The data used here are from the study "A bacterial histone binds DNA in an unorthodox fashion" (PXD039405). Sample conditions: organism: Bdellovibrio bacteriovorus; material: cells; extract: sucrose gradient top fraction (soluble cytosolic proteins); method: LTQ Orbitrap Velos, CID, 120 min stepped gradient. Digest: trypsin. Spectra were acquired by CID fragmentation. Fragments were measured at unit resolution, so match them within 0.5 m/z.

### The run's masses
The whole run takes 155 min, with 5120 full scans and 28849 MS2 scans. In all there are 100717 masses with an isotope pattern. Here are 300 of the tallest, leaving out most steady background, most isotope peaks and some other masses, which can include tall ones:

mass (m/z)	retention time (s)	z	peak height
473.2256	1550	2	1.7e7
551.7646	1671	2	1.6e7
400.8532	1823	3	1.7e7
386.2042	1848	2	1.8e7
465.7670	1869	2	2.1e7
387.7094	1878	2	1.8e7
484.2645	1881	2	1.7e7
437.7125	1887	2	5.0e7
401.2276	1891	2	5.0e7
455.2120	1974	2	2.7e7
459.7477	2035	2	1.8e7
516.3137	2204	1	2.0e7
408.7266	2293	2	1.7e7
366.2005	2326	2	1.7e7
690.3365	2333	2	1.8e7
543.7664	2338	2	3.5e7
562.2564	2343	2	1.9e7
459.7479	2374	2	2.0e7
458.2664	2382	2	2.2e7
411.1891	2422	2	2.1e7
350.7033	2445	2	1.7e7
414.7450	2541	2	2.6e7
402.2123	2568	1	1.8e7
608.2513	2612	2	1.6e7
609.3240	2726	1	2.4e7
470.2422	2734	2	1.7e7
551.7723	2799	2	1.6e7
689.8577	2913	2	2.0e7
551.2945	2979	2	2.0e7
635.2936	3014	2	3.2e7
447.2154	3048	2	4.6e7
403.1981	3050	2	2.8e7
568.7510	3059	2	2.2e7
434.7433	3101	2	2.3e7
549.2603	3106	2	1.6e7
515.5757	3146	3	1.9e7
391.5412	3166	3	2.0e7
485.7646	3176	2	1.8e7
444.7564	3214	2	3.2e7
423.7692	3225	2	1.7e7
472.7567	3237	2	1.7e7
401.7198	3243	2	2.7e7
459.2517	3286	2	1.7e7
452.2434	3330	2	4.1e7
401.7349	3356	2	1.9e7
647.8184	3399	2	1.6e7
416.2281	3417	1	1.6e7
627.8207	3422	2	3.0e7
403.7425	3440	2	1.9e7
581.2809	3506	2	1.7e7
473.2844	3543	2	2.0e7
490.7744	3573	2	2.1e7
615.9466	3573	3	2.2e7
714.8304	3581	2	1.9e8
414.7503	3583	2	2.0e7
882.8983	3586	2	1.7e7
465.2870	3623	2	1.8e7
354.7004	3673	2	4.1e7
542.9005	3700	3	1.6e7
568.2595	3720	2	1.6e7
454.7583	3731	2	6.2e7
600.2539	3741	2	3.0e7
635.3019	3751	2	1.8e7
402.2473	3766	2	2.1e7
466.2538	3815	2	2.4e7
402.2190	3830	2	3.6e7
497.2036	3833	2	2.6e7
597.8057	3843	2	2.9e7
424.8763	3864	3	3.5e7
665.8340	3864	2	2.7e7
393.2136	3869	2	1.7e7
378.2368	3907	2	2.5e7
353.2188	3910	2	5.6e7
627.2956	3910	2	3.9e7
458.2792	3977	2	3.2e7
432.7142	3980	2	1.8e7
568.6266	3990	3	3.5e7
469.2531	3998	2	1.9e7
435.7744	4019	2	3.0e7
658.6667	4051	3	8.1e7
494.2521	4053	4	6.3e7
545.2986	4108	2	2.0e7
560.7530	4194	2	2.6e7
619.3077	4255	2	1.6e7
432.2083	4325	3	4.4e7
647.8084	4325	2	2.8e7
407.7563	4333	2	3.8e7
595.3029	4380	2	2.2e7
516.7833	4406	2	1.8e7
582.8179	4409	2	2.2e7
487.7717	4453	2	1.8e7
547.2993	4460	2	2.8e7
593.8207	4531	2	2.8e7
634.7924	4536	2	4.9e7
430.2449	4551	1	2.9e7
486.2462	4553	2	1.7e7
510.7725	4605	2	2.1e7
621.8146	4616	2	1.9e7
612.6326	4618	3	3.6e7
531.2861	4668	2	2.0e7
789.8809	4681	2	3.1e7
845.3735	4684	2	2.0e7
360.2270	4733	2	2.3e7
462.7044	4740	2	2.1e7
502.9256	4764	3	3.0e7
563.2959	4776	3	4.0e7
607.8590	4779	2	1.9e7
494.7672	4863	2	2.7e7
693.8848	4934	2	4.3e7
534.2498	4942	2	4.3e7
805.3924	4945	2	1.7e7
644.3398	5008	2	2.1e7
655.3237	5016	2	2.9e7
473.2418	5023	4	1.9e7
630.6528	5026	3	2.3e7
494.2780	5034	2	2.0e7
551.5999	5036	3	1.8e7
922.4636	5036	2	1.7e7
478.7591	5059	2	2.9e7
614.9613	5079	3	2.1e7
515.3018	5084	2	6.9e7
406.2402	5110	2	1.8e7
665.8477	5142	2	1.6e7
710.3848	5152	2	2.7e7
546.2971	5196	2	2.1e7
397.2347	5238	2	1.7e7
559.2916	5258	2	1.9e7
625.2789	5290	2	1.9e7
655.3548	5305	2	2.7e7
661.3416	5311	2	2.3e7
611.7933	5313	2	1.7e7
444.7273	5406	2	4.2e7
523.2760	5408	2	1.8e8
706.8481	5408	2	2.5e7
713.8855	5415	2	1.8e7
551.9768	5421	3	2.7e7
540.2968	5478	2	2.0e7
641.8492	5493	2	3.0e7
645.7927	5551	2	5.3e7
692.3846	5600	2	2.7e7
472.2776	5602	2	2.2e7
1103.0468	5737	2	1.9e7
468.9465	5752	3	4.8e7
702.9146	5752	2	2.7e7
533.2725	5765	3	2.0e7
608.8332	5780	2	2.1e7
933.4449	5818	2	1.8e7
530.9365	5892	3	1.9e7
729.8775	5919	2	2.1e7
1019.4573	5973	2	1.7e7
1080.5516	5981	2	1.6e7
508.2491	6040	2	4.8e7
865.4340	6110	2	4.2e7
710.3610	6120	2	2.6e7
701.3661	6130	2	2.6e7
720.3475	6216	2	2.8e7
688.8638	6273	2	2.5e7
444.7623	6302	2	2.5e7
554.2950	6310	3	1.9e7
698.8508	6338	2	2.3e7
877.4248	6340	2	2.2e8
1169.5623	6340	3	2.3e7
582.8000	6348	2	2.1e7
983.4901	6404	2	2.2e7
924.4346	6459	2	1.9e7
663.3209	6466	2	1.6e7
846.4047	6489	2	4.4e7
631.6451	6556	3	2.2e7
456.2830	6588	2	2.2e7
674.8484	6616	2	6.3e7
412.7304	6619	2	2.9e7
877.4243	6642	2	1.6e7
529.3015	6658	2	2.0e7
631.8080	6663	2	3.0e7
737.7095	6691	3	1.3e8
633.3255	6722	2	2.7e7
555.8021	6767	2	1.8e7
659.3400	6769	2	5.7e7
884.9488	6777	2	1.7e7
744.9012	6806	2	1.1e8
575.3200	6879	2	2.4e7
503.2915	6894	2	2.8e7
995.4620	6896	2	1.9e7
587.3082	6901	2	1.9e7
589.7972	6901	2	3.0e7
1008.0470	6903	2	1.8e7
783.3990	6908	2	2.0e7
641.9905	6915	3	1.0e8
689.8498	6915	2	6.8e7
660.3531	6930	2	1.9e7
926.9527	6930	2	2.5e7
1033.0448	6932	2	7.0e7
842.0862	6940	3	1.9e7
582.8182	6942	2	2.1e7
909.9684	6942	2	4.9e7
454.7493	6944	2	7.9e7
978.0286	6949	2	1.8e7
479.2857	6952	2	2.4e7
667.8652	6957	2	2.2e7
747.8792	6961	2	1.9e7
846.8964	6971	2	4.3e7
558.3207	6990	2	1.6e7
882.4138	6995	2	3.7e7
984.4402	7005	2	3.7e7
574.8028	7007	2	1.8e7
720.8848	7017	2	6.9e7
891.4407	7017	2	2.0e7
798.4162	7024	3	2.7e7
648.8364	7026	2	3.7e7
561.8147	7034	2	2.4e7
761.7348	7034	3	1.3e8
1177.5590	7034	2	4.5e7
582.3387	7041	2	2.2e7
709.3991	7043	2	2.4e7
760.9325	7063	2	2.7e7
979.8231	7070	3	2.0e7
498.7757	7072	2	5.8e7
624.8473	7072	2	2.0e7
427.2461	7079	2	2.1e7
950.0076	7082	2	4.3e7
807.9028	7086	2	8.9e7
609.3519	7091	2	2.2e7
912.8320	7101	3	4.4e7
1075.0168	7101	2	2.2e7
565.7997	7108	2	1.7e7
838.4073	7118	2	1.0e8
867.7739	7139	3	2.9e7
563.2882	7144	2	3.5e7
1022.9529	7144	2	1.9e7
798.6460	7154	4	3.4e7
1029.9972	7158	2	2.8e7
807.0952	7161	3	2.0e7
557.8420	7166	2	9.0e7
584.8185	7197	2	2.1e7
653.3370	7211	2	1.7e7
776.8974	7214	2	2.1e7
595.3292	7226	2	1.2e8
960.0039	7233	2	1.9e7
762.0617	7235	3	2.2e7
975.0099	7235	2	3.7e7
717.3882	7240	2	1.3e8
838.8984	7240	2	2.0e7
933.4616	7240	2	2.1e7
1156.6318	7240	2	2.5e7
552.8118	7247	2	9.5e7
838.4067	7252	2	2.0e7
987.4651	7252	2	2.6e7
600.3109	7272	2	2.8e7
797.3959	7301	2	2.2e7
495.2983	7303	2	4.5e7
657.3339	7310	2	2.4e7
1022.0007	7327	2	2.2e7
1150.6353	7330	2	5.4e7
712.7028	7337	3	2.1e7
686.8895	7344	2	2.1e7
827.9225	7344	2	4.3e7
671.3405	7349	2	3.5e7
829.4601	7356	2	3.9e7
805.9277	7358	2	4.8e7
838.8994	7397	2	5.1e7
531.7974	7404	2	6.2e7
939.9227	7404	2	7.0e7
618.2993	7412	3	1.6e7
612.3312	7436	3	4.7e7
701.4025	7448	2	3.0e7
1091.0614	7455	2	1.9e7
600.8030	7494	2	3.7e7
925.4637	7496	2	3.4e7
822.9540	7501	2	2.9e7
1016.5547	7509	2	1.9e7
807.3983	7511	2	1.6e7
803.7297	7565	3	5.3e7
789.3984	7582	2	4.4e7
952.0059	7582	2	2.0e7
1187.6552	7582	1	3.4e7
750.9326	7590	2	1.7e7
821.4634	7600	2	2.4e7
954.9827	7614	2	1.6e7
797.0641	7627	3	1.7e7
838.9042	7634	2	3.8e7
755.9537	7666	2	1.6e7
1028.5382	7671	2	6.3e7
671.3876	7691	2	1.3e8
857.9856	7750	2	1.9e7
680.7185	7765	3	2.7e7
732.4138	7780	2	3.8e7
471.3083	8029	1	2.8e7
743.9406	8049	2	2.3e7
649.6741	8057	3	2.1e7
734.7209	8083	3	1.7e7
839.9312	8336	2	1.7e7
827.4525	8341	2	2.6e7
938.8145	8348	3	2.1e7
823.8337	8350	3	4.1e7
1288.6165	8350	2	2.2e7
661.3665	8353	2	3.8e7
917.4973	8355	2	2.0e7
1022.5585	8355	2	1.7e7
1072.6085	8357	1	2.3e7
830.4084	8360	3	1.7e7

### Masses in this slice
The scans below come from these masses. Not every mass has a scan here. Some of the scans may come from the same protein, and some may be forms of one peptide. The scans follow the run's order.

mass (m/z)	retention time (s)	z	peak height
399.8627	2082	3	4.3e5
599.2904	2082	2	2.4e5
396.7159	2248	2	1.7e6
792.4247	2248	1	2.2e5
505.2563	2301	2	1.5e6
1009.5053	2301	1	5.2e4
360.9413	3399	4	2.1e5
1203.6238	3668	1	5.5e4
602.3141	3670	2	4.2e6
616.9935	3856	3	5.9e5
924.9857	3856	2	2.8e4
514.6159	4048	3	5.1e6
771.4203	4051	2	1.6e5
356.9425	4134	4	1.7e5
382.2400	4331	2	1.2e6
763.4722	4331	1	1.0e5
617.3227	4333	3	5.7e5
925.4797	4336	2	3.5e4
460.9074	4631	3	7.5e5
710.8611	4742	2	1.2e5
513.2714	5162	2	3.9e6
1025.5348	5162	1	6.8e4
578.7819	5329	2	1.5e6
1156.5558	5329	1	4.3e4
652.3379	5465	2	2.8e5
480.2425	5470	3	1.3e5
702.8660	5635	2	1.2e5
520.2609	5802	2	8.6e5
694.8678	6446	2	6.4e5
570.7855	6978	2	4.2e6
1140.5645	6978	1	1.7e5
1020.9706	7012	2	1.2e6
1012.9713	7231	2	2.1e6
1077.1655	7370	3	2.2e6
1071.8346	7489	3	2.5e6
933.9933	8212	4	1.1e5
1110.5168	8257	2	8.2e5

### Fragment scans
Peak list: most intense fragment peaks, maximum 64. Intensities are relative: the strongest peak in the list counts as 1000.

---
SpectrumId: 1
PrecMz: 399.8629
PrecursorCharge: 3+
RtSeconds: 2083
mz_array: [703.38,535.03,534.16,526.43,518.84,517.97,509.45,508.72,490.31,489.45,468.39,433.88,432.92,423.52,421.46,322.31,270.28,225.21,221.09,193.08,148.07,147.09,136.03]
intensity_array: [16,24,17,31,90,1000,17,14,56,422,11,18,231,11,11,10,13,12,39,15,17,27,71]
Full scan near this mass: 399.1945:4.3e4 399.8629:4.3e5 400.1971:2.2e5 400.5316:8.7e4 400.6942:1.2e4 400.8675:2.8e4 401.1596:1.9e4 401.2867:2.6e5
Likeliest peptide: YGITREESDK
Reliability: almost certain
From: AtoB protein (atoB, Q6MQQ6)
Fragment assignments: y1 147.09, b2 221.09, y7++ 432.92, y8++ 489.45, y9++ 517.97, b9++ 526.43

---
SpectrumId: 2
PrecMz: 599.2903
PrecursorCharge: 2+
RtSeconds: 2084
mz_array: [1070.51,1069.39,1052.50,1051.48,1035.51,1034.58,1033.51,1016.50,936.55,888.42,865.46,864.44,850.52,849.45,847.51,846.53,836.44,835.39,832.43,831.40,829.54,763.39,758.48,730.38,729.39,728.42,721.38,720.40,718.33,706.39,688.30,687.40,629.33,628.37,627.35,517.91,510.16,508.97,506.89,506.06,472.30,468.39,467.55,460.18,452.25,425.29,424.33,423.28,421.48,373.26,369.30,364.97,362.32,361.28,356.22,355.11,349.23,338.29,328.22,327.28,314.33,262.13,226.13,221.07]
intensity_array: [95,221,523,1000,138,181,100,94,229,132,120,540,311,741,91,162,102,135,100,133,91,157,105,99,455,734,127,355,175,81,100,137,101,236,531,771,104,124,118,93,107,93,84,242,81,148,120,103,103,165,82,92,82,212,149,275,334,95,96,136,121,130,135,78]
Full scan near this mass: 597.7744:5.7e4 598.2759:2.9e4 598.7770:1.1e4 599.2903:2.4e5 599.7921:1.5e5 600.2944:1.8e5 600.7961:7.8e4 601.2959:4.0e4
Likeliest peptide: YGITREESDK
Reliability: almost certain
From: AtoB protein (atoB, Q6MQQ6)
Fragment assignments: b2 221.07, y2 262.13, y3 349.23, y9++ 517.91, b6 720.40, b6 iso1 721.38, y6 763.39, b7-H2O 831.40, b7 849.45, b7 iso1 850.52, y7 864.44, y7 iso1 865.46, b8 936.55, y9-H2O 1016.50, b9-H2O 1033.51, y9 1034.58, y9 iso1 1035.51, b9 1051.48, b9 iso1 1052.50

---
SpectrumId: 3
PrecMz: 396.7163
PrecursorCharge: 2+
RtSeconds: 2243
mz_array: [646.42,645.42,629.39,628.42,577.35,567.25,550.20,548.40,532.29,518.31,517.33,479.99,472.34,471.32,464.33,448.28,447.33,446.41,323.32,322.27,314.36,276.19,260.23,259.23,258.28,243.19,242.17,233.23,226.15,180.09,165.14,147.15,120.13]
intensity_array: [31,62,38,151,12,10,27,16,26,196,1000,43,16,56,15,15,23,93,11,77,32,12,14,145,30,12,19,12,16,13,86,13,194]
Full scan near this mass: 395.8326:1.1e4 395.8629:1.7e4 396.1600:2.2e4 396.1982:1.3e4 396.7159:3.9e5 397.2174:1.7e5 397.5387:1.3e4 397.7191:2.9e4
Likeliest peptide: FQAAVEK
Reliability: highly likely
Runners-up: M[Oxidation]KAEGLK, less likely
The evidence is split between these peptides.
From: AtoB protein (atoB, Q6MQQ6)
Fragment assignments under the best match: y1 147.15, y6-H2O++ 314.36, y4 446.41, y4 iso1 447.33, y5 517.33, y5 iso1 518.31, y6-NH3 or b6-H2O 628.42, y6 645.42, b6 646.42

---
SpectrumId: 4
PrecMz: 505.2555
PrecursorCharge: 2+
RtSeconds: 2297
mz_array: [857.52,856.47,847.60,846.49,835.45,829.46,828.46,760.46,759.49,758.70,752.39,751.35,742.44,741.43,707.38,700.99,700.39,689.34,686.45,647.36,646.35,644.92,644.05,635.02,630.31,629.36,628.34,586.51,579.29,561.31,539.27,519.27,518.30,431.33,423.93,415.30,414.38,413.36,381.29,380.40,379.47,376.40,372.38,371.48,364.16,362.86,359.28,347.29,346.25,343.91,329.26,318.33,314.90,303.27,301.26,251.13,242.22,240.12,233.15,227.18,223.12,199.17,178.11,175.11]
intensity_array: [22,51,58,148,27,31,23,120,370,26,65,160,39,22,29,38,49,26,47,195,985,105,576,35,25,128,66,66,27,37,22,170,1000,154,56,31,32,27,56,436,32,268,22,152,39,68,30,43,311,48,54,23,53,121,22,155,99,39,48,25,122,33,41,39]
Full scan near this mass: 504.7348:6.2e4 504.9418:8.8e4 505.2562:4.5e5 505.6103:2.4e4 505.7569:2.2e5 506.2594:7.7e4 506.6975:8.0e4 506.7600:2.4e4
Likeliest peptide: YSIQSQQR
Reliability: almost certain
From: AtoB protein (atoB, Q6MQQ6)
Fragment assignments: y1 175.11, a2 223.12, b2-H2O 233.15, b2 251.13, y2 303.27, b3-H2O 346.25, b3 364.16, y6-H2O++ 371.48, y6++ 380.40, y3-H2O 413.36, y3 431.33, y4 518.30, y4 iso1 519.27, b5-H2O 561.31, b5 579.29, y5-H2O 628.34, y5-NH3 629.36, y5-NH3 iso1 630.31, y5 646.35, y5 iso1 647.36, b6-H2O 689.34, b6 707.38, y6-H2O 741.43, y6-NH3 742.44, y6 759.49, y6 iso1 760.46, y7-H2O 828.46, y7-NH3 829.46, b7 835.45, y7 846.49, y7 iso1 847.60

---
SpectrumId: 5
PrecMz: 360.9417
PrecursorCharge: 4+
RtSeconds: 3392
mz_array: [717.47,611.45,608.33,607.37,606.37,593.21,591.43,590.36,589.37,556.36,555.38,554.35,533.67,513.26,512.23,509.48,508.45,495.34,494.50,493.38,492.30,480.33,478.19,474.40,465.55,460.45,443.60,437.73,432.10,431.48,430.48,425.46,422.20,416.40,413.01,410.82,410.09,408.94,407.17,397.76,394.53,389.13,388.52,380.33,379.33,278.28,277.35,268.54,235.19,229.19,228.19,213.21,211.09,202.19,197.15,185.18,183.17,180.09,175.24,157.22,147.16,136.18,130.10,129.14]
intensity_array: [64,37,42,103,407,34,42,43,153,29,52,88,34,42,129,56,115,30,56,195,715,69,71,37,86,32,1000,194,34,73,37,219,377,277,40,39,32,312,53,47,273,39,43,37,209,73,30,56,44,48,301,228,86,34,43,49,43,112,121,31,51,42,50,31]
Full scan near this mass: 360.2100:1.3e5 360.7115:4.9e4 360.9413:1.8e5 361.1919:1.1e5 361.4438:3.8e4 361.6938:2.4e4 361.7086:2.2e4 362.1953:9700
Likeliest peptide: IM[Oxidation]NHLVYELHR
Reliability: almost certain
From: AtoB protein (atoB, Q6MQQ6)
Fragment assignments: imm(Y) 136.18, y1 175.24, y3++ 213.21, y9+++ 394.53, y6++ 408.94, y3 425.46, y10+++ 443.60, y7++ 465.55, b4 512.23, b4 iso1 513.26, y4 554.35, y5 717.47

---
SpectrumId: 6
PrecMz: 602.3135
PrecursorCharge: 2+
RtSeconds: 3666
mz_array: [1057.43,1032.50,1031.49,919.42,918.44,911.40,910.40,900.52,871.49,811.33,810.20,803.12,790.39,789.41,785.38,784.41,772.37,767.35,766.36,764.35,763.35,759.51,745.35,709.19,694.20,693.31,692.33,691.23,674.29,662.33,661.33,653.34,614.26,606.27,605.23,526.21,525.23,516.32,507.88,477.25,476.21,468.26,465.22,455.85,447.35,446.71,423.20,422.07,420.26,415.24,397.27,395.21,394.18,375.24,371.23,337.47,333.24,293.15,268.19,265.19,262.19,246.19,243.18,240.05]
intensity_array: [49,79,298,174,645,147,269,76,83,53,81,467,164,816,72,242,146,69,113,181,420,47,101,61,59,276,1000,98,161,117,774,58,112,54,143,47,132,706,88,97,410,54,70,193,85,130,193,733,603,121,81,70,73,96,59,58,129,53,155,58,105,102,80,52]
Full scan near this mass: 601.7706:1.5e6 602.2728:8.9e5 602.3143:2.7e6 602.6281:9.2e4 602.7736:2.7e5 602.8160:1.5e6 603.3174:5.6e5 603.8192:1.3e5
Likeliest peptide: ATLEQAGLSADK
Reliability: almost certain
From: AtoB protein (atoB, Q6MQQ6)
Fragment assignments: y2 262.19, b3-H2O 268.19, y3 333.24, b4-H2O 397.27, b4 415.24, y4 420.26, y10++ 516.32, b5-H2O 525.23, b6 614.26, b7-H2O 653.34, y7 661.33, y7 iso1 662.33, b8-H2O 766.36, y8-NH3 772.37, b8 784.41, b8 iso1 785.38, y8 789.41, y8 iso1 790.39, b9 871.49, y9-H2O 900.52, y9 918.44, y9 iso1 919.42, y10 1031.49, y10 iso1 1032.50, b11 1057.43

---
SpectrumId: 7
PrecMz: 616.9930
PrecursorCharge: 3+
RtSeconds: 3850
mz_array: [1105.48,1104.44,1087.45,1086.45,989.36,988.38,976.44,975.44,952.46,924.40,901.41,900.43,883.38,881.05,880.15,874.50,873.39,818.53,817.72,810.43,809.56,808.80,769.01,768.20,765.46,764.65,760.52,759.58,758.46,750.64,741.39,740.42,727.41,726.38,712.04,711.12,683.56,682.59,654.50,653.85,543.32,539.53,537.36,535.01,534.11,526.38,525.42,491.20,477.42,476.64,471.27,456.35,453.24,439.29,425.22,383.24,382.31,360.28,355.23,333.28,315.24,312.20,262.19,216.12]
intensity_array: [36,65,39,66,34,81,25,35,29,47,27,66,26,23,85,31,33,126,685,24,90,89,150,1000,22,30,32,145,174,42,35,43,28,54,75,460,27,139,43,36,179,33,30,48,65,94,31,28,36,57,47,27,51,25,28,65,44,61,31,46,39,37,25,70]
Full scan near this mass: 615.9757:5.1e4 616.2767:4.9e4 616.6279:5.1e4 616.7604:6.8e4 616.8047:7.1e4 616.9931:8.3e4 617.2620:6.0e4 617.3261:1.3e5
Likeliest peptide: TNVNGGAIAVGHPLGASGTR
Reliability: almost certain
From: AtoB protein (atoB, Q6MQQ6)
Fragment assignments: b2 216.12, y3 333.28, y5 491.20, y11++ 526.38, b6 543.32, y14++ 653.85, y15++ 682.59, y16++ 711.12, y8-H2O 740.42, y8 758.46, y17++ 768.20, y18-H2O++ or y18-NH3++ 808.80, y18++ 817.72, y10 952.46

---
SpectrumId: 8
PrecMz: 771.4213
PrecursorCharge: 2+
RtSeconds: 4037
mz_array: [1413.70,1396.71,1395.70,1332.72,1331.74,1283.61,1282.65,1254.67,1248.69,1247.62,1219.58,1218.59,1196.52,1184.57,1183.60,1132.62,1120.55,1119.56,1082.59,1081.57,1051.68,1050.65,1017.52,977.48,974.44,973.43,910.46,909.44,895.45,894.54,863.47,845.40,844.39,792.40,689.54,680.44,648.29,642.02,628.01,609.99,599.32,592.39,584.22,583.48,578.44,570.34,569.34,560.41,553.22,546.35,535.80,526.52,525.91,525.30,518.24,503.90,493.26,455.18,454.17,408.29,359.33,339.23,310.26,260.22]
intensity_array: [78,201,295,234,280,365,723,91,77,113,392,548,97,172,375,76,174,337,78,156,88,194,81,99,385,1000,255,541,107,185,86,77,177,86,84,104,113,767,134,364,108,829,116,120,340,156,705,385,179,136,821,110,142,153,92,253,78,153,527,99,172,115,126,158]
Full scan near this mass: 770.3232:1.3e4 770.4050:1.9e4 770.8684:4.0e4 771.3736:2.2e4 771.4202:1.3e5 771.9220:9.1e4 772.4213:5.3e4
Likeliest peptide: TGAM[Oxidation]DRPVEPIVIK
Reliability: almost certain
From: Peptidyl-prolyl cis-trans isomerase (ppiA, Q6MRB4)
Fragment assignments: y2 260.22, y3 359.33, y9++ 525.91, b10++ 535.80, y5 569.34, y5 iso1 570.34, b11++ 592.39, b12++ 642.02, b6 648.29, y6-H2O 680.44, b8 844.39, b8 iso1 845.40, y8 894.54, y8 iso1 895.45, b9 973.43, b9 iso1 974.44, y9 1050.65, y9 iso1 1051.68, b11 1183.60, b11 iso1 1184.57, a12 1254.67, b12 1282.65, b12 iso1 1283.61, b13 1395.70, b13 iso1 1396.71

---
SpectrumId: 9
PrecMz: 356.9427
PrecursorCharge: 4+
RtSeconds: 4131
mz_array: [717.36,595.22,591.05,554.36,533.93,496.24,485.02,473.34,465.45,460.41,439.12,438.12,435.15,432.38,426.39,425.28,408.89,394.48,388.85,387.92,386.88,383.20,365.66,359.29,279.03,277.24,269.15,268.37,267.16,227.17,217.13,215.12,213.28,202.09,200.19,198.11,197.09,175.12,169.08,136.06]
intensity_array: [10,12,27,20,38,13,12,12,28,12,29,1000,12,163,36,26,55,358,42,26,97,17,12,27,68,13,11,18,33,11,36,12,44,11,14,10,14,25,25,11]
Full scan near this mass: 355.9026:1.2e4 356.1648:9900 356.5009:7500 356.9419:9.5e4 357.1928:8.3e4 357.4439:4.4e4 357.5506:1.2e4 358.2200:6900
Against scan 5, this peptide measures about 16.00 Da lighter. Shared peaks include that scan's y1, y3, y3++, y6++, y7++ and y9+++. Shifted by that mass, divided by the ion's charge: that scan's y10+++ to 438.12.
Likeliest peptide: IMNHLVYELHR
Reliability: almost certain
From: AtoB protein (atoB, Q6MQQ6)
Fragment assignments: y1 175.12, y3++ 213.28, a2 217.13, y9+++ 394.48, y6++ 408.89, y3 425.28, y10-NH3+++ or y10-H2O+++ 432.38, y10+++ 438.12, y7++ 465.45, y8++ 533.93, y9++ 591.05

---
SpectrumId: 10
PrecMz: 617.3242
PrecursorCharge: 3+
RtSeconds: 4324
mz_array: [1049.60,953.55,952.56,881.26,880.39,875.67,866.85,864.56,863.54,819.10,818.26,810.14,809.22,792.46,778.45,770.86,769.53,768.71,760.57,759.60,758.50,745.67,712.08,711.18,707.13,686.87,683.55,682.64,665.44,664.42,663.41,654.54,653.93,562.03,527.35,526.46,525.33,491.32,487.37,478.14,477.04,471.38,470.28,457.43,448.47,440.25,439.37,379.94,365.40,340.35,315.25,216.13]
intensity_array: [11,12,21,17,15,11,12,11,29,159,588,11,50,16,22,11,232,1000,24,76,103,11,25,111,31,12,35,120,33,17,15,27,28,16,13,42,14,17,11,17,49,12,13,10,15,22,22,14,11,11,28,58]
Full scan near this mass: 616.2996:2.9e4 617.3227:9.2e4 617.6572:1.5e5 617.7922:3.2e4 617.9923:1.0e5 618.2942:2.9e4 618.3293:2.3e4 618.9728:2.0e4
Against scan 7, this peptide measures about 0.99 Da heavier. Recurring here: scan 7's b2, y8, y10, y14++, y15++ and y16++.
Likeliest peptide: TNVN[Deamidated]GGAIAVGHPLGASGTR
Reliability: highly likely
From: AtoB protein (atoB, Q6MQQ6)
Fragment assignments: b2 216.13, y10++ 477.04, y14++ 653.93, y15++ 682.64, b16-H2O++ 707.13, y16++ 711.18, y8 758.50, y17++ 768.71, y18-H2O++ 809.22, y18++ 818.26, y10 952.56, y10 iso1 953.55

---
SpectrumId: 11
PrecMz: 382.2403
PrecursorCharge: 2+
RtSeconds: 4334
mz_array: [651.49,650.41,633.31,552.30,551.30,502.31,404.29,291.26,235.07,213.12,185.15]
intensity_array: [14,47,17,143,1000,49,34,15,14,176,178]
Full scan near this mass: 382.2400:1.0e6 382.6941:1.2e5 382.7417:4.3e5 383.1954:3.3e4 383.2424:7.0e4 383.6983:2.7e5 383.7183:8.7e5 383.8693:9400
Likeliest peptide: IVFISGK
Reliability: almost certain
From: AtoB protein (atoB, Q6MQQ6)
Fragment assignments: a2 185.15, b2 213.12, y3 291.26, y4 404.29, y5 551.30, y5 iso1 552.30, y6 650.41, y6 iso1 651.49

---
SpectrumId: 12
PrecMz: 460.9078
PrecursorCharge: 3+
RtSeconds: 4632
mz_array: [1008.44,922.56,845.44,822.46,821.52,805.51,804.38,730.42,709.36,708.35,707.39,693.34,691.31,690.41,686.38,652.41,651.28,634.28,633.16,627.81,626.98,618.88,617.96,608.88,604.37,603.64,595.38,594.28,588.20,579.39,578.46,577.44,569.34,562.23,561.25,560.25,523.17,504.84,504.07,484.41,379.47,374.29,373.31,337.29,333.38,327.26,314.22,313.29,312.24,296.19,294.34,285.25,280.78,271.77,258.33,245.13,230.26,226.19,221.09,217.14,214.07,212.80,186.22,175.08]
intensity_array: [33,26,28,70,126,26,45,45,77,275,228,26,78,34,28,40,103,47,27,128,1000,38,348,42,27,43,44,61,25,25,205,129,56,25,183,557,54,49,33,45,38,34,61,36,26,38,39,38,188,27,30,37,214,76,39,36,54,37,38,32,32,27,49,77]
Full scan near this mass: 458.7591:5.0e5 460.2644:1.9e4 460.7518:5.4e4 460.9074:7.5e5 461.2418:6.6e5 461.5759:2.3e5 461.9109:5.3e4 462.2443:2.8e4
Likeliest peptide: KPFYDGLTFHR
Reliability: almost certain
From: Peptidyl-prolyl cis-trans isomerase (ppiA, Q6MRB4)
Fragment assignments: y1 175.08, b2 226.19, y4++ 280.78, y2 312.24, b3 373.31, y8++ 504.84, y4 560.25, y4 iso1 561.25, y9++ 578.46, y10-H2O++ 617.96, y10++ 626.98, b5 651.28, b5 iso1 652.41, b6 708.35, b6 iso1 709.36, y6 730.42, b7 821.52, b7 iso1 822.46, y7 845.44, b8 922.56, y8 1008.44

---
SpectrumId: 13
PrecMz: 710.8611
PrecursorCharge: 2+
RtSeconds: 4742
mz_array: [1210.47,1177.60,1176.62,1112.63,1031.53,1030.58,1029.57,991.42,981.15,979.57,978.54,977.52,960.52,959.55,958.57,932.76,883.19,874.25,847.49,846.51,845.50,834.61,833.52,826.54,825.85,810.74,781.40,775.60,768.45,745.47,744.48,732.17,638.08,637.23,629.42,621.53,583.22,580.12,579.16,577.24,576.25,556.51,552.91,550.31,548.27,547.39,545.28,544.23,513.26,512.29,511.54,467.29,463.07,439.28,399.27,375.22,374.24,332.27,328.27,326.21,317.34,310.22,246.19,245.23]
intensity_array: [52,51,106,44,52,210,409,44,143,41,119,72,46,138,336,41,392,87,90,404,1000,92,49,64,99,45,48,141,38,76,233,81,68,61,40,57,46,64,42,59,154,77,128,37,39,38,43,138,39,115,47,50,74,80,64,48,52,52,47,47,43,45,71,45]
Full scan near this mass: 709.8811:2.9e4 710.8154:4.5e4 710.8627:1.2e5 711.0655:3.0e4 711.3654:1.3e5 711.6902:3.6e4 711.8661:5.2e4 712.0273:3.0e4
Likeliest peptide: M[Oxidation]PM[Oxidation]AITAENLAVK
Reliability: almost certain
From: AtoB protein (atoB, Q6MQQ6)
Fragment assignments: b2 245.23, y2 246.19, y3 317.34, b3-H2O 374.24, b4 463.07, y5 544.23, y5 iso1 545.28, a5 548.27, b5 576.25, b5 iso1 577.24, y7 744.48, y7 iso1 745.47, y8 845.50, y8 iso1 846.51, y9 958.57, y9 iso1 959.55, b9 991.42, y10 1029.57, y10 iso1 1030.58, y11 1176.62, y11 iso1 1177.60

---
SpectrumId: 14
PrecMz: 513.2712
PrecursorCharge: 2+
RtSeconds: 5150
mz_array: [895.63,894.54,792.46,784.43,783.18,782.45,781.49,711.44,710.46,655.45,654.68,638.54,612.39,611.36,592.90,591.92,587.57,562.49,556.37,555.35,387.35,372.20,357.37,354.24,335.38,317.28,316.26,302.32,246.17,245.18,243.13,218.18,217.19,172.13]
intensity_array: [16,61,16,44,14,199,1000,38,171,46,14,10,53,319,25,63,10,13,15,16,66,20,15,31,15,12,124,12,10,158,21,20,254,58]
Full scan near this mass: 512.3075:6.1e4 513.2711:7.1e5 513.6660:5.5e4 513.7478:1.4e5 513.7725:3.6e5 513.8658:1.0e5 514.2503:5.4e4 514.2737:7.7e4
Likeliest peptide: MIAVFETSK
Reliability: almost certain
From: Peptidyl-prolyl cis-trans isomerase (ppiA, Q6MRB4)
Fragment assignments: a2 or y2-NH3 217.19, b2 245.18, b3 316.26, a4 387.35, y5 611.36, y5 iso1 612.39, y6 710.46, y6 iso1 711.44, y7 781.49, y7 iso1 782.45, b7 792.46, y8 894.54, y8 iso1 895.63

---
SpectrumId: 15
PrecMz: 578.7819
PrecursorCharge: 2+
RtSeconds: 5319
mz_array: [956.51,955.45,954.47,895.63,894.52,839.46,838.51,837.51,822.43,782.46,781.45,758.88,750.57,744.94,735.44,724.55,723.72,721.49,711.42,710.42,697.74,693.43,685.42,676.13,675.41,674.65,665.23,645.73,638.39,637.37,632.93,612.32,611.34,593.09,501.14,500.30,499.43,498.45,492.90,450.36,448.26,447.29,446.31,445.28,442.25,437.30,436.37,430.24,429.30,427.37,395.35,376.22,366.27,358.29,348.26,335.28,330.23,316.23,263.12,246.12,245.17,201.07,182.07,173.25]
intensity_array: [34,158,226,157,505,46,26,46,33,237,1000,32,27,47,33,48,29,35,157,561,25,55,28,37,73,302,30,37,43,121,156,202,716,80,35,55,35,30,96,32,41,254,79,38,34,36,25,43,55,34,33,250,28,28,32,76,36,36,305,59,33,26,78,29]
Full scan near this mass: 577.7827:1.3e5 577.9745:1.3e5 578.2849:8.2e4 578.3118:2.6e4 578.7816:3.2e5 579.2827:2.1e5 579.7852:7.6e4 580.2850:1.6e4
Compared with scan 14, this peptide measures about 131.02 Da heavier. Shared peaks include scan 14's y5, y6, y7 and y8. Shifted by that mass: scan 14's b2 to 376.22 (b3 here), b3 to 447.29 (b4 here).
Likeliest peptide: DM[Oxidation]IAVFETSK
Reliability: almost certain
From: Peptidyl-prolyl cis-trans isomerase (ppiA, Q6MRB4)
Fragment assignments: b2-H2O 245.17, b2 263.12, y3 335.28, a3 348.26, b3-H2O 358.29, b3 376.22, b4-H2O 429.30, y4-H2O 446.31, b4 447.29, b4 iso1 448.26, y5 611.34, y5 iso1 612.32, y6 710.42, y6 iso1 711.42, y7 781.45, y7 iso1 782.46, b7 822.43, y8 894.52, y8 iso1 895.63

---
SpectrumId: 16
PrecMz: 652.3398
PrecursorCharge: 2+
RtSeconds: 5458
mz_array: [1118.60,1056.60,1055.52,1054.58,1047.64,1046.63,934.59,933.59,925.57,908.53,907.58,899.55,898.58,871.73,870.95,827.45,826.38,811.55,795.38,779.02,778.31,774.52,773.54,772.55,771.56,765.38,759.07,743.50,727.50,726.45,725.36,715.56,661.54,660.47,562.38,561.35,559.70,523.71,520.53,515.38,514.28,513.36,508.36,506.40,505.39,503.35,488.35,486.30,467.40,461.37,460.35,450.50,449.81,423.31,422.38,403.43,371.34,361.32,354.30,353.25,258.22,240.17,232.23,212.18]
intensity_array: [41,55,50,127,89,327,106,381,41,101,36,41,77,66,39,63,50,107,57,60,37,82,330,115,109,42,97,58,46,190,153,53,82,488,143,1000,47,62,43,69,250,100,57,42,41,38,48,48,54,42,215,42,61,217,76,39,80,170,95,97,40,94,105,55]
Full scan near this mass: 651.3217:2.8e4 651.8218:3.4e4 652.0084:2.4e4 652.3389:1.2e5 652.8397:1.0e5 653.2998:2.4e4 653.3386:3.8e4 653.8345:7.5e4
Likeliest peptide: QEIC[Carbamidomethyl]LVTVEGR
Reliability: almost certain
From: AtoB protein (atoB, Q6MQQ6)
Fragment assignments: y2 232.23, b2-H2O 240.17, b2 258.22, b3-H2O 353.25, y3 361.32, b3 371.34, y4 460.35, y4 iso1 461.37, y8++ 467.40, a4 503.35, b4-H2O 513.36, b4-NH3 514.28, b4-NH3 iso1 515.38, y5 561.35, y5 iso1 562.38, y6 660.47, y6 iso1 661.54, a6 715.56, b6-H2O 725.36, b6-NH3 726.45, b6-NH3 iso1 727.50, b6 743.50, y7 773.54, y7 iso1 774.52, b7-NH3 827.45, b8-H2O 925.57, y8 933.59, y8 iso1 934.59, y9 1046.63, y9 iso1 1047.64, b9-H2O 1054.58

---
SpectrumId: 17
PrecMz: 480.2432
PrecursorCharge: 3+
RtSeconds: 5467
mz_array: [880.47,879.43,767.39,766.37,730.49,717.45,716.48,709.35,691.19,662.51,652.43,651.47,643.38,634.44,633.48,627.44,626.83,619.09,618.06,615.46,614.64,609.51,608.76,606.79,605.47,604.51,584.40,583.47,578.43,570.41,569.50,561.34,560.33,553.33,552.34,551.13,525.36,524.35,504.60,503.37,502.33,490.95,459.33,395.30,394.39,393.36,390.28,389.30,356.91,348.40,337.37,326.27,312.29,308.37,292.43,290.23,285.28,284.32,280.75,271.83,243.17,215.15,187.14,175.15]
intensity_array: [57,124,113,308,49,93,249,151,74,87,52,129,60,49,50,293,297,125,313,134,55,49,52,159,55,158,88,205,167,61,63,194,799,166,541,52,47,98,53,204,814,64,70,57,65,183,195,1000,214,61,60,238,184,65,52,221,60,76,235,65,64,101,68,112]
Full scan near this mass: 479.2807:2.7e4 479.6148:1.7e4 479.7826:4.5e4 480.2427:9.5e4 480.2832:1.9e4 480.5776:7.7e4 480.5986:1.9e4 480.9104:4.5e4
Relative to scan 12, this peptide measures about 58.01 Da heavier. Shared peaks include scan 12's y1, y2, y4, y4++, y6, y9++ and y10++. Shifted by that mass: scan 12's b2 to 284.32, b5 to 709.35, b6 to 766.37, b7 to 879.43.
Likeliest peptide: K[Carboxymethyl]PFYDGLTFHR
Reliability: more likely than not
From: Peptidyl-prolyl cis-trans isomerase (ppiA, Q6MRB4), if the peptide is right
Fragment assignments: y1 175.15, y4++ 280.75, b2 284.32, y2 312.29, y5++ 337.37, y6-H2O++ 356.91, y3 459.33, b8++ 490.95, y4 560.33, y4 iso1 561.34, y9++ 578.43, y10-H2O++ 618.06, y10++ 626.83, b5 709.35, y6 730.49, b6 766.37, b6 iso1 767.39, b7 879.43, b7 iso1 880.47

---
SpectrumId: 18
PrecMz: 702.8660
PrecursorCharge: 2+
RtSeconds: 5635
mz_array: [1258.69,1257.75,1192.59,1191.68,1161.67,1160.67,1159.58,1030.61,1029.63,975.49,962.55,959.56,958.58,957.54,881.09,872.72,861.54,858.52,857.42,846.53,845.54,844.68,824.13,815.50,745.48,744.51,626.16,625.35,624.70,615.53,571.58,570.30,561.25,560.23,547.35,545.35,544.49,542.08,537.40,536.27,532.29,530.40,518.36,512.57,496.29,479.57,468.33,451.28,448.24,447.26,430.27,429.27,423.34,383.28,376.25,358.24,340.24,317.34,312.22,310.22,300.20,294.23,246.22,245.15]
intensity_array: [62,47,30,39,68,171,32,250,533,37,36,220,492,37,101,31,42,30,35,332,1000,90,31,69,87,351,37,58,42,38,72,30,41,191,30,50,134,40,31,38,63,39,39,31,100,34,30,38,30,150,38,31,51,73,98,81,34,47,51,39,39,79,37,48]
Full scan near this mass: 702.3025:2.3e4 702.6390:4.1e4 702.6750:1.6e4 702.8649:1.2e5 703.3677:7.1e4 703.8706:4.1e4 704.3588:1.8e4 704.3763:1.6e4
Relative to scan 13, the neutral mass is about 15.99 Da lighter. Recurring here: that scan's b2, y2, y3, y5, y7, y8, y9 and y10. Shifted by that mass: scan 13's b4 to 447.26, b5 to 560.23, b9 to 975.49, y11 to 1160.67.
Likeliest peptide: M[Oxidation]PMAITAENLAVK
Reliability: almost certain
From: AtoB protein (atoB, Q6MQQ6)
Fragment assignments: b2 245.15, y2 246.22, y3-NH3 300.20, y3 317.34, b3-H2O 358.24, b3 376.25, y8++ 423.34, b4-H2O 429.27, y4 430.27, b4 447.26, b4 iso1 448.24, a5 532.29, y5 544.49, y5 iso1 545.35, b5 560.23, b5 iso1 561.25, y7 744.51, y7 iso1 745.48, y8 845.54, y8 iso1 846.53, b8 861.54, b9-H2O 957.54, y9 958.58, y9 iso1 959.56, b9 975.49, y10 1029.63, y10 iso1 1030.61, b11 1159.58, y11 1160.67, y11 iso1 1161.67, y12 1257.75, b12 1258.69

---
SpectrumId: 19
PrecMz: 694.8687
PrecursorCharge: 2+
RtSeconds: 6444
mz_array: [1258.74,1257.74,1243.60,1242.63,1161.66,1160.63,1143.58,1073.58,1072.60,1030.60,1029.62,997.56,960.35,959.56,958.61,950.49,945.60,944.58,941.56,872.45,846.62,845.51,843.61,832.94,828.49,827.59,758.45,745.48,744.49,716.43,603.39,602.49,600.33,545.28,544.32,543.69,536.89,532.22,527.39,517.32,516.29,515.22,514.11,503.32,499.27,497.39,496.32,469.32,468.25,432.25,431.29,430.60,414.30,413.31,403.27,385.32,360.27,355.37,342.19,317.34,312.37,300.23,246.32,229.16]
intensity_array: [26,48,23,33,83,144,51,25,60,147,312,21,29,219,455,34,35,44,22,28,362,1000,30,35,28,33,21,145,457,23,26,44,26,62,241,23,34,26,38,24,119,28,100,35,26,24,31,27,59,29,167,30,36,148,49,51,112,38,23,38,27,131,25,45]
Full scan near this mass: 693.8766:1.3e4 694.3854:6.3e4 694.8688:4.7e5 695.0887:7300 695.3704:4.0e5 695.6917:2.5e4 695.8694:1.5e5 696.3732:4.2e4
Relative to scan 18, this peptide measures about 15.99 Da lighter. Recurring here: that scan's y2, y3, y7, y8, y9, y10, y11 and y12. Shifted by that mass: that scan's b3 to 360.27, b4 to 431.29, b11 to 1143.58, b12 to 1242.63.
Likeliest peptide: MPMAITAENLAVK
Reliability: almost certain
From: AtoB protein (atoB, Q6MQQ6)
Fragment assignments: y2 246.32, y3-NH3 300.23, y3 317.34, b3-H2O 342.19, b3 360.27, a4 403.27, y4-NH3 or b4-H2O 413.31, b4 431.29, b4 iso1 432.25, a5 516.29, y5-NH3 527.39, b5 or y5 544.32, b7 716.43, y7 744.49, y7 iso1 745.48, y8 845.51, y8 iso1 846.62, y9 958.61, y10 1029.62, y10 iso1 1030.60, b10 1072.60, b10 iso1 1073.58, b11 1143.58, y11 1160.63, y11 iso1 1161.66, b12 1242.63, b12 iso1 1243.60, y12 1257.74, y12 iso1 1258.74

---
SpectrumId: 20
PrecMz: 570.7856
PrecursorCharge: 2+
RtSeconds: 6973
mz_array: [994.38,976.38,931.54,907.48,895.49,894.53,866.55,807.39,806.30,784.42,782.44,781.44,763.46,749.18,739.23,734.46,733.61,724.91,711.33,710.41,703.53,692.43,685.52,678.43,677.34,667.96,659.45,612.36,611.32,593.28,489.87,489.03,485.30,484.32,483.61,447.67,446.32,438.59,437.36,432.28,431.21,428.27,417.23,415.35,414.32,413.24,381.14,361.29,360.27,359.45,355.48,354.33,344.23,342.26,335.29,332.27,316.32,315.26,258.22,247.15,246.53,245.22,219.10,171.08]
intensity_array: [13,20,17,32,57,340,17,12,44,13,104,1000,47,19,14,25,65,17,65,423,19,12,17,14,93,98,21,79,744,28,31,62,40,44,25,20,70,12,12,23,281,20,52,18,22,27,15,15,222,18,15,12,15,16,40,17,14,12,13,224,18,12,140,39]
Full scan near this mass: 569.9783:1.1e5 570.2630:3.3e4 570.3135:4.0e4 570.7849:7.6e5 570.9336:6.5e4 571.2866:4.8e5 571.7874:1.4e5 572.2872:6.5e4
Relative to scan 15, this peptide measures about 15.99 Da lighter. Shared peaks include that scan's y3, y5, y6, y7 and y8. Moved by the same mass: scan 15's b2 to 247.15, b3 to 360.27, b4 to 431.21, b7 to 806.30.
Likeliest peptide: DMIAVFETSK
Reliability: almost certain
From: Peptidyl-prolyl cis-trans isomerase (ppiA, Q6MRB4)
Fragment assignments: a2 219.10, b2 247.15, y3 335.29, b3 360.27, b3 iso1 361.29, b4-H2O 413.24, b4 431.21, b4 iso1 432.28, y4-H2O 446.32, y5-H2O 593.28, y5 611.32, y5 iso1 612.36, b6-H2O 659.45, b6 677.34, b6 iso1 678.43, y6 710.41, y6 iso1 711.33, y7-H2O 763.46, y7 781.44, y7 iso1 782.44, b7 806.30, b7 iso1 807.39, y8 894.53, y8 iso1 895.49, b8 907.48, b9-H2O 976.38

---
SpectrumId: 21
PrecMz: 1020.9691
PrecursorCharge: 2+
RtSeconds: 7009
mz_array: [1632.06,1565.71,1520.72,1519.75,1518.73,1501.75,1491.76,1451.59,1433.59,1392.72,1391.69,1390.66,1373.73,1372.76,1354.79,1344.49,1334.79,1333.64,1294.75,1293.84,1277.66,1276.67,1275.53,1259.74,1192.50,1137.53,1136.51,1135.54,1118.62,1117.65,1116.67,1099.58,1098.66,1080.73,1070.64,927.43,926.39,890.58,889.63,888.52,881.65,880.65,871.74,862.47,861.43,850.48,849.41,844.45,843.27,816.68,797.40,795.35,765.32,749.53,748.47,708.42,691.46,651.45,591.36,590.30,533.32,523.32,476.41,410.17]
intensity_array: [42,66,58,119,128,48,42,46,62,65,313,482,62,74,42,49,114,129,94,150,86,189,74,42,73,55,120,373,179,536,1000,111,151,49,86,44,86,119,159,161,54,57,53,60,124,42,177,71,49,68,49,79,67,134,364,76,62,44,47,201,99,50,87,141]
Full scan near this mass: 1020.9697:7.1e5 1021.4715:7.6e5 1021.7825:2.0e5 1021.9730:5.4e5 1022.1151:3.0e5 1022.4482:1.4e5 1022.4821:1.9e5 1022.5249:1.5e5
Likeliest peptide: DFM[Oxidation]IQGGC[Carbamidomethyl]PLGTGTGGPGFR
Reliability: almost certain
From: Peptidyl-prolyl cis-trans isomerase (ppiA, Q6MRB4)
Fragment assignments: b3 410.17, y4 476.41, b4 523.32, y5 533.32, y6 590.30, y6 iso1 591.36, b5 651.45, y7 691.46, b6 708.42, y8 748.47, y8 iso1 749.53, b7 765.32, y17++ 816.68, y9 849.41, y9 iso1 850.48, y10-H2O 888.52, y12-H2O 1098.66, y12 1116.67, y12 iso1 1117.65, b10 1135.54, b10 iso1 1136.51, b11 1192.50, y13-NH3 1259.74, b12-H2O 1275.53, y13 1276.67, y13 iso1 1277.66, y14 1333.64, y14 iso1 1334.79, y15-H2O 1372.76, y15 1390.66, y15 iso1 1391.69, b14-H2O 1433.59, b14 1451.59, b15-NH3 1491.76, y16-NH3 1501.75, y16 1518.73, y16 iso1 1519.75, b16 1565.71

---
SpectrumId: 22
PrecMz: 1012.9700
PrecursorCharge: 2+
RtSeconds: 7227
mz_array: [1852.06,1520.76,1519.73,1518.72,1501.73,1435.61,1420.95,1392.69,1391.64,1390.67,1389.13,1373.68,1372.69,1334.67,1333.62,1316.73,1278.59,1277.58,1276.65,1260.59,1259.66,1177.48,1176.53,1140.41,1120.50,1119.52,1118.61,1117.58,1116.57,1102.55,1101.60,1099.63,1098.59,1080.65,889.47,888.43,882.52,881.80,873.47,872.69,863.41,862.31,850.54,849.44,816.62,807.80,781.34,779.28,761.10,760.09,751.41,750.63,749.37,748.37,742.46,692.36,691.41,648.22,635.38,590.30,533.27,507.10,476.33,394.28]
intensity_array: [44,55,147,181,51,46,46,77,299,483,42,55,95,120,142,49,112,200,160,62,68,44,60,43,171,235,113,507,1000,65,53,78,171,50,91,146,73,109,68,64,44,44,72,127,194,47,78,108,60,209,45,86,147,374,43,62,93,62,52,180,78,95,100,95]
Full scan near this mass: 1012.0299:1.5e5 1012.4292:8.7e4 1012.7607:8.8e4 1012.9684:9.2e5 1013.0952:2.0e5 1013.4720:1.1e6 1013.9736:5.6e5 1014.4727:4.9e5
Compared with scan 21, this peptide measures about 16.00 Da lighter. The peaks in common include that scan's y8, y9, y12, y13, y14, y15, y16 and y17++. Moved by the same mass: scan 21's b3 to 394.28, b4 to 507.10, b5 to 635.38, b6 to 692.36, b7 to 749.37.
Likeliest peptide: DFMIQGGC[Carbamidomethyl]PLGTGTGGPGFR
Reliability: almost certain
From: Peptidyl-prolyl cis-trans isomerase (ppiA, Q6MRB4)
Fragment assignments: b3 394.28, y4 476.33, b4 507.10, y5 533.27, y6 590.30, b5 635.38, y7 691.41, b6 692.36, y8 748.37, b7 749.37, y16++ 760.09, y17++ 816.62, y9 849.44, y9 iso1 850.54, y18++ 881.80, y10-H2O 888.43, y12-H2O 1098.59, b10-H2O 1101.60, b10-NH3 1102.55, y12 1116.57, y12 iso1 1117.58, b10 1119.52, b10 iso1 1120.50, b11 1176.53, b11 iso1 1177.48, y13 1276.65, b12 1277.58, b12 iso1 1278.59, y14 1333.62, y15-H2O 1372.69, y15 1390.67, y15 iso1 1391.64, b14 1435.61, y16-NH3 1501.73, y16 1518.72, y16 iso1 1519.73

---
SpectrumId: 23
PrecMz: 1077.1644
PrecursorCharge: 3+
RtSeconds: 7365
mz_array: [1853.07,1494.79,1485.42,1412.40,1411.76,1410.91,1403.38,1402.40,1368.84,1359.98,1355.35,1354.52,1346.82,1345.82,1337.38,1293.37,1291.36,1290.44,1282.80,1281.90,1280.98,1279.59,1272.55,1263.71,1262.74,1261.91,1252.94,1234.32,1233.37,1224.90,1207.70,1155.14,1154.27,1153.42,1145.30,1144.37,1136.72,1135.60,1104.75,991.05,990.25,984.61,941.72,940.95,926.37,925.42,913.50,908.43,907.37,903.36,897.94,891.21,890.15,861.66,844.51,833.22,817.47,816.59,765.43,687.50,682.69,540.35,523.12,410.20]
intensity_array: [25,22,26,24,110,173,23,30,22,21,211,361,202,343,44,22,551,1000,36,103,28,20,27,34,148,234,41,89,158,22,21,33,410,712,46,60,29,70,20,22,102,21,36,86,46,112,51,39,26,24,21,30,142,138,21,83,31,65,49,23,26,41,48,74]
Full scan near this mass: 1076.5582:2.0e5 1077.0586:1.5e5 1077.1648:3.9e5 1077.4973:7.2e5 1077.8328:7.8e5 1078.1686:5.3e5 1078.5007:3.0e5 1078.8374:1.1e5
Compared with scan 21, this peptide measures about 1188.55 Da heavier. Shared peaks include scan 21's b3, b7 and b10. Shifted by that mass, divided by the ion's charge: scan 21's y17++ to 1410.91 (y28++ here).
Likeliest peptide: DFM[Oxidation]IQGGC[Carbamidomethyl]PLGTGTGGPGFRFEDEFPAGAPK
Reliability: almost certain
From: Peptidyl-prolyl cis-trans isomerase (ppiA, Q6MRB4)
Fragment assignments: b3 410.20, y6 540.35, y7 687.50, b7 765.43, y8 816.59, y8 iso1 817.47, y15++ 833.22, y16++ 861.66, y17++ 890.15, y27+++ 903.36, b8-H2O 907.37, b8-NH3 908.43, y9-H2O 913.50, b8 925.42, b8 iso1 926.37, y18++ or y28+++ 940.95, y29+++ 990.25, y22++ 1104.75, b10 1135.60, b10 iso1 1136.72, y23++ 1153.42, y24++ 1233.37, y25++ 1261.91, y26++ 1290.44, b25++ 1345.82, y27++ 1354.52, y28++ 1410.91

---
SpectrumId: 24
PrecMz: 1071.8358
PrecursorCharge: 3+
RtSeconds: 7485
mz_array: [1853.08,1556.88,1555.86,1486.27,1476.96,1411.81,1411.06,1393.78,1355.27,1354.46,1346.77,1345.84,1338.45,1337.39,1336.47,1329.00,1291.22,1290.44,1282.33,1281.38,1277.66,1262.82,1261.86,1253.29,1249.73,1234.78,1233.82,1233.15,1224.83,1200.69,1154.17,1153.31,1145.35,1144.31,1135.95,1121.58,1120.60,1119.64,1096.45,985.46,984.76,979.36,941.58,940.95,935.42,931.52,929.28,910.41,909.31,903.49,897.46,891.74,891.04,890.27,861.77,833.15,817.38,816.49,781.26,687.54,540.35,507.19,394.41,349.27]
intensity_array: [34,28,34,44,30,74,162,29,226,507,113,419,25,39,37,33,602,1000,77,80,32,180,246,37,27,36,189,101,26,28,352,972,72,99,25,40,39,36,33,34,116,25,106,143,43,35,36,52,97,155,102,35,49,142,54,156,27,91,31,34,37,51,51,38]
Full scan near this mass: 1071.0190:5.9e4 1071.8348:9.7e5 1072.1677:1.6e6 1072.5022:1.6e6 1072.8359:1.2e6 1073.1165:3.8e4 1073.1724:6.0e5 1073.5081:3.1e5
Relative to scan 23, the neutral mass is about 15.99 Da lighter. Recurring here: that scan's y17++, y23++, y24++, y25++, y26++, y27++, y27+++ and y28++. Moved by the same mass, divided by the ion's charge: that scan's b8 to 909.31, b10 to 1119.64, y29+++ to 984.76.
Likeliest peptide: DFMIQGGC[Carbamidomethyl]PLGTGTGGPGFRFEDEFPAGAPK
Reliability: almost certain
From: Peptidyl-prolyl cis-trans isomerase (ppiA, Q6MRB4)
Fragment assignments: b4 507.19, y6 540.35, y7 687.54, y8 816.49, y8 iso1 817.38, y15++ 833.15, y16++ 861.77, y17++ 890.27, y27-H2O+++ or y27-NH3+++ 897.46, y27+++ 903.49, b8 909.31, b8 iso1 910.41, y9 931.52, y18++ or y28+++ 940.95, y29+++ 984.76, b10 1119.64, y23-H2O++ 1144.31, y23++ 1153.31, y24++ 1233.15, y25++ 1261.86, b12 1277.66, y26++ 1290.44, y27++ 1354.46, y28++ 1411.06

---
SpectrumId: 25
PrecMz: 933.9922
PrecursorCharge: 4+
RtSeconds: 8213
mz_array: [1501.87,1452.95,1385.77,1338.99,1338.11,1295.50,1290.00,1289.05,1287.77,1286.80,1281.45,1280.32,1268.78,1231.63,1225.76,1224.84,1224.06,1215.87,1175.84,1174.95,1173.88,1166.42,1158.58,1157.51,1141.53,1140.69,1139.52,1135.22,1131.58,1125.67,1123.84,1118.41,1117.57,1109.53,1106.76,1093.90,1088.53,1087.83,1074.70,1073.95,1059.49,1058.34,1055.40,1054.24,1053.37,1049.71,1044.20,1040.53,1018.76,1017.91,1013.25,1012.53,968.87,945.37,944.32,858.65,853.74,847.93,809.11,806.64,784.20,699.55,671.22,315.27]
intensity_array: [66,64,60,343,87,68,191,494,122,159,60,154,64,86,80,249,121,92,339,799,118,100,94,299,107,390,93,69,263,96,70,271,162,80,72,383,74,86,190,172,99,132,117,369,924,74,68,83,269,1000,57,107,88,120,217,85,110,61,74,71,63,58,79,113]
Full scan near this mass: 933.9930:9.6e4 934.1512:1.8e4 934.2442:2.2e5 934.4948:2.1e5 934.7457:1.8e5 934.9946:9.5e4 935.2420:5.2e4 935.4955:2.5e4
Likeliest peptide: AGLTLDQMDLVEVNEAFAAQYLAVEKELKLDPAK
Reliability: highly likely
From: AtoB protein (atoB, Q6MQQ6)
Fragment assignments: y3 315.27, b7 699.55, y14++ 809.11, y17++ 944.32, y27+++ 1012.53, y18++ 1017.91, b10-H2O 1040.53, y19-H2O++ 1044.20, y19++ 1053.37, b10 1058.34, b10 iso1 1059.49, y20++ 1117.57, b21-H2O++ 1131.58, b11-H2O 1139.52, b21++ 1140.69, b11 1157.51, b11 iso1 1158.58, y21++ 1174.95, b12 1286.80, b12 iso1 1287.77, y23++ 1289.05

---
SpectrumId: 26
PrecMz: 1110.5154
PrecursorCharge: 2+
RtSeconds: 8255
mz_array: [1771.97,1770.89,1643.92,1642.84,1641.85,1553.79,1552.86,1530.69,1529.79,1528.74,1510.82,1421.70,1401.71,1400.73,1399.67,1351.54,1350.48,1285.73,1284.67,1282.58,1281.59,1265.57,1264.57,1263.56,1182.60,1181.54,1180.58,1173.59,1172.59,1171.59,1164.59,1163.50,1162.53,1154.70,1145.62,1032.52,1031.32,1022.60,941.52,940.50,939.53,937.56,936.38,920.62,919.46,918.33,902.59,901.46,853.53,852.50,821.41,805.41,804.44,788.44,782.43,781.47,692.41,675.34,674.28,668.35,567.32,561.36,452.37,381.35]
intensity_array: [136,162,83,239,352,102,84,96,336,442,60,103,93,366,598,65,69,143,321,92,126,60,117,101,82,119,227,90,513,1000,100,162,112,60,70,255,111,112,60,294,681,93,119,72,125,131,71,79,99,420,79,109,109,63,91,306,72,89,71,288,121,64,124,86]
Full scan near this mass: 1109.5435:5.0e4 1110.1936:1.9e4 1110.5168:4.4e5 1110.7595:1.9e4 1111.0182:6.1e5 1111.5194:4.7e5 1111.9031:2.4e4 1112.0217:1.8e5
Likeliest peptide: MGNFELEDLMTSALTDAYAK
Reliability: almost certain
From: AtoB protein (atoB, Q6MQQ6)
Fragment assignments: y3 381.35, y4 452.37, b5-H2O 561.36, y5 567.32, y6 668.35, b6-H2O 674.28, b6-NH3 675.34, b6 692.41, y7 781.47, y7 iso1 782.43, b7-NH3 804.44, b7 821.41, y8 852.50, y8 iso1 853.53, b8-H2O 918.33, b8 936.38, y9 939.53, y9 iso1 940.50, y10-H2O 1022.60, b9-NH3 1032.52, y11-NH3 1154.70, b10-H2O 1162.53, b10-NH3 1163.50, b10-NH3 iso1 1164.59, y11 1171.59, y11 iso1 1172.59, b10 1180.58, b10 iso1 1181.54, b11-H2O 1263.56, b11-NH3 1264.57, b11-NH3 iso1 1265.57, b11 1281.59, b11 iso1 1282.58, y12 1284.67, y12 iso1 1285.73, b12-H2O 1350.48, y13 1399.67, y13 iso1 1400.73, b13-H2O 1421.70, y14-H2O 1510.82, y14 1528.74, y14 iso1 1529.79, b14 1552.86, y15 1641.85, y15 iso1 1642.84, y16 1770.89, y16 iso1 1771.97

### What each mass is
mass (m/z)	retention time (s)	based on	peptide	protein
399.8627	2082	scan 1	YGITREESDK	atoB
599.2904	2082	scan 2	YGITREESDK	atoB
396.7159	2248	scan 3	FQAAVEK	atoB
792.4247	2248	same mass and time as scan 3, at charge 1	FQAAVEK	atoB
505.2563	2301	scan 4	YSIQSQQR	atoB
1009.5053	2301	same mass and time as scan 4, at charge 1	YSIQSQQR	atoB
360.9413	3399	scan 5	IM[Oxidation]NHLVYELHR	atoB
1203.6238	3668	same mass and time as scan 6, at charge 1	ATLEQAGLSADK	atoB
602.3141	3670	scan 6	ATLEQAGLSADK	atoB
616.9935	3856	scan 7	TNVNGGAIAVGHPLGASGTR	atoB
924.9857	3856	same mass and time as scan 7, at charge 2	TNVNGGAIAVGHPLGASGTR	atoB
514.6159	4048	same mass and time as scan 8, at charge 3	TGAM[Oxidation]DRPVEPIVIK	ppiA
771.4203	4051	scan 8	TGAM[Oxidation]DRPVEPIVIK	ppiA
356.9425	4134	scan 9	IMNHLVYELHR	atoB
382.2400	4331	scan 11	IVFISGK	atoB
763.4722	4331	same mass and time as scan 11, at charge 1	IVFISGK	atoB
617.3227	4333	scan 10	TNVN[Deamidated]GGAIAVGHPLGASGTR	atoB
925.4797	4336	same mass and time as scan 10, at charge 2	TNVN[Deamidated]GGAIAVGHPLGASGTR	atoB
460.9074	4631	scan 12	KPFYDGLTFHR	ppiA
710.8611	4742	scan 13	M[Oxidation]PM[Oxidation]AITAENLAVK	atoB
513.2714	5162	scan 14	MIAVFETSK	ppiA
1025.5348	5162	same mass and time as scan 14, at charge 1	MIAVFETSK	ppiA
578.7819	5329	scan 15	DM[Oxidation]IAVFETSK	ppiA
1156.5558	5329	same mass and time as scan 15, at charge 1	DM[Oxidation]IAVFETSK	ppiA
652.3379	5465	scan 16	QEIC[Carbamidomethyl]LVTVEGR	atoB
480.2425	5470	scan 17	K[Carboxymethyl]PFYDGLTFHR (uncertain)	ppiA, if the peptide is right
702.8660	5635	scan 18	M[Oxidation]PMAITAENLAVK	atoB
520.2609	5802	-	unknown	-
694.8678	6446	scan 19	MPMAITAENLAVK	atoB
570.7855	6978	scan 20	DMIAVFETSK	ppiA
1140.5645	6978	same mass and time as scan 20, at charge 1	DMIAVFETSK	ppiA
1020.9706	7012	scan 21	DFM[Oxidation]IQGGC[Carbamidomethyl]PLGTGTGGPGFR	ppiA
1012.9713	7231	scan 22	DFMIQGGC[Carbamidomethyl]PLGTGTGGPGFR	ppiA
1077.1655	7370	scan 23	DFM[Oxidation]IQGGC[Carbamidomethyl]PLGTGTGGPGFRFEDEFPAGAPK	ppiA
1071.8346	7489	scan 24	DFMIQGGC[Carbamidomethyl]PLGTGTGGPGFRFEDEFPAGAPK	ppiA
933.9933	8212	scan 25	AGLTLDQMDLVEVNEAFAAQYLAVEKELKLDPAK	atoB
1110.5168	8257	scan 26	MGNFELEDLMTSALTDAYAK	atoB

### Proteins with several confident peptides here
- Scans 1, 2, 3, 4, 5, 6, 7, 9, 10, 11, 13, 16, 18, 19, 25 and 26: 11 peptides of AtoB protein (atoB, Q6MQQ6). These scans cover residues 4-10, 36-47, 136-193, 198-208 and 304-368 of its 393 residues.
- Scans 8, 12, 14, 15, 20, 21, 22, 23 and 24: 6 peptides of Peptidyl-prolyl cis-trans isomerase (ppiA, Q6MRB4). These scans cover residues 43-52, 92-102, 106-136 and 192-205 of its 211 residues. Scan 17 may belong here too.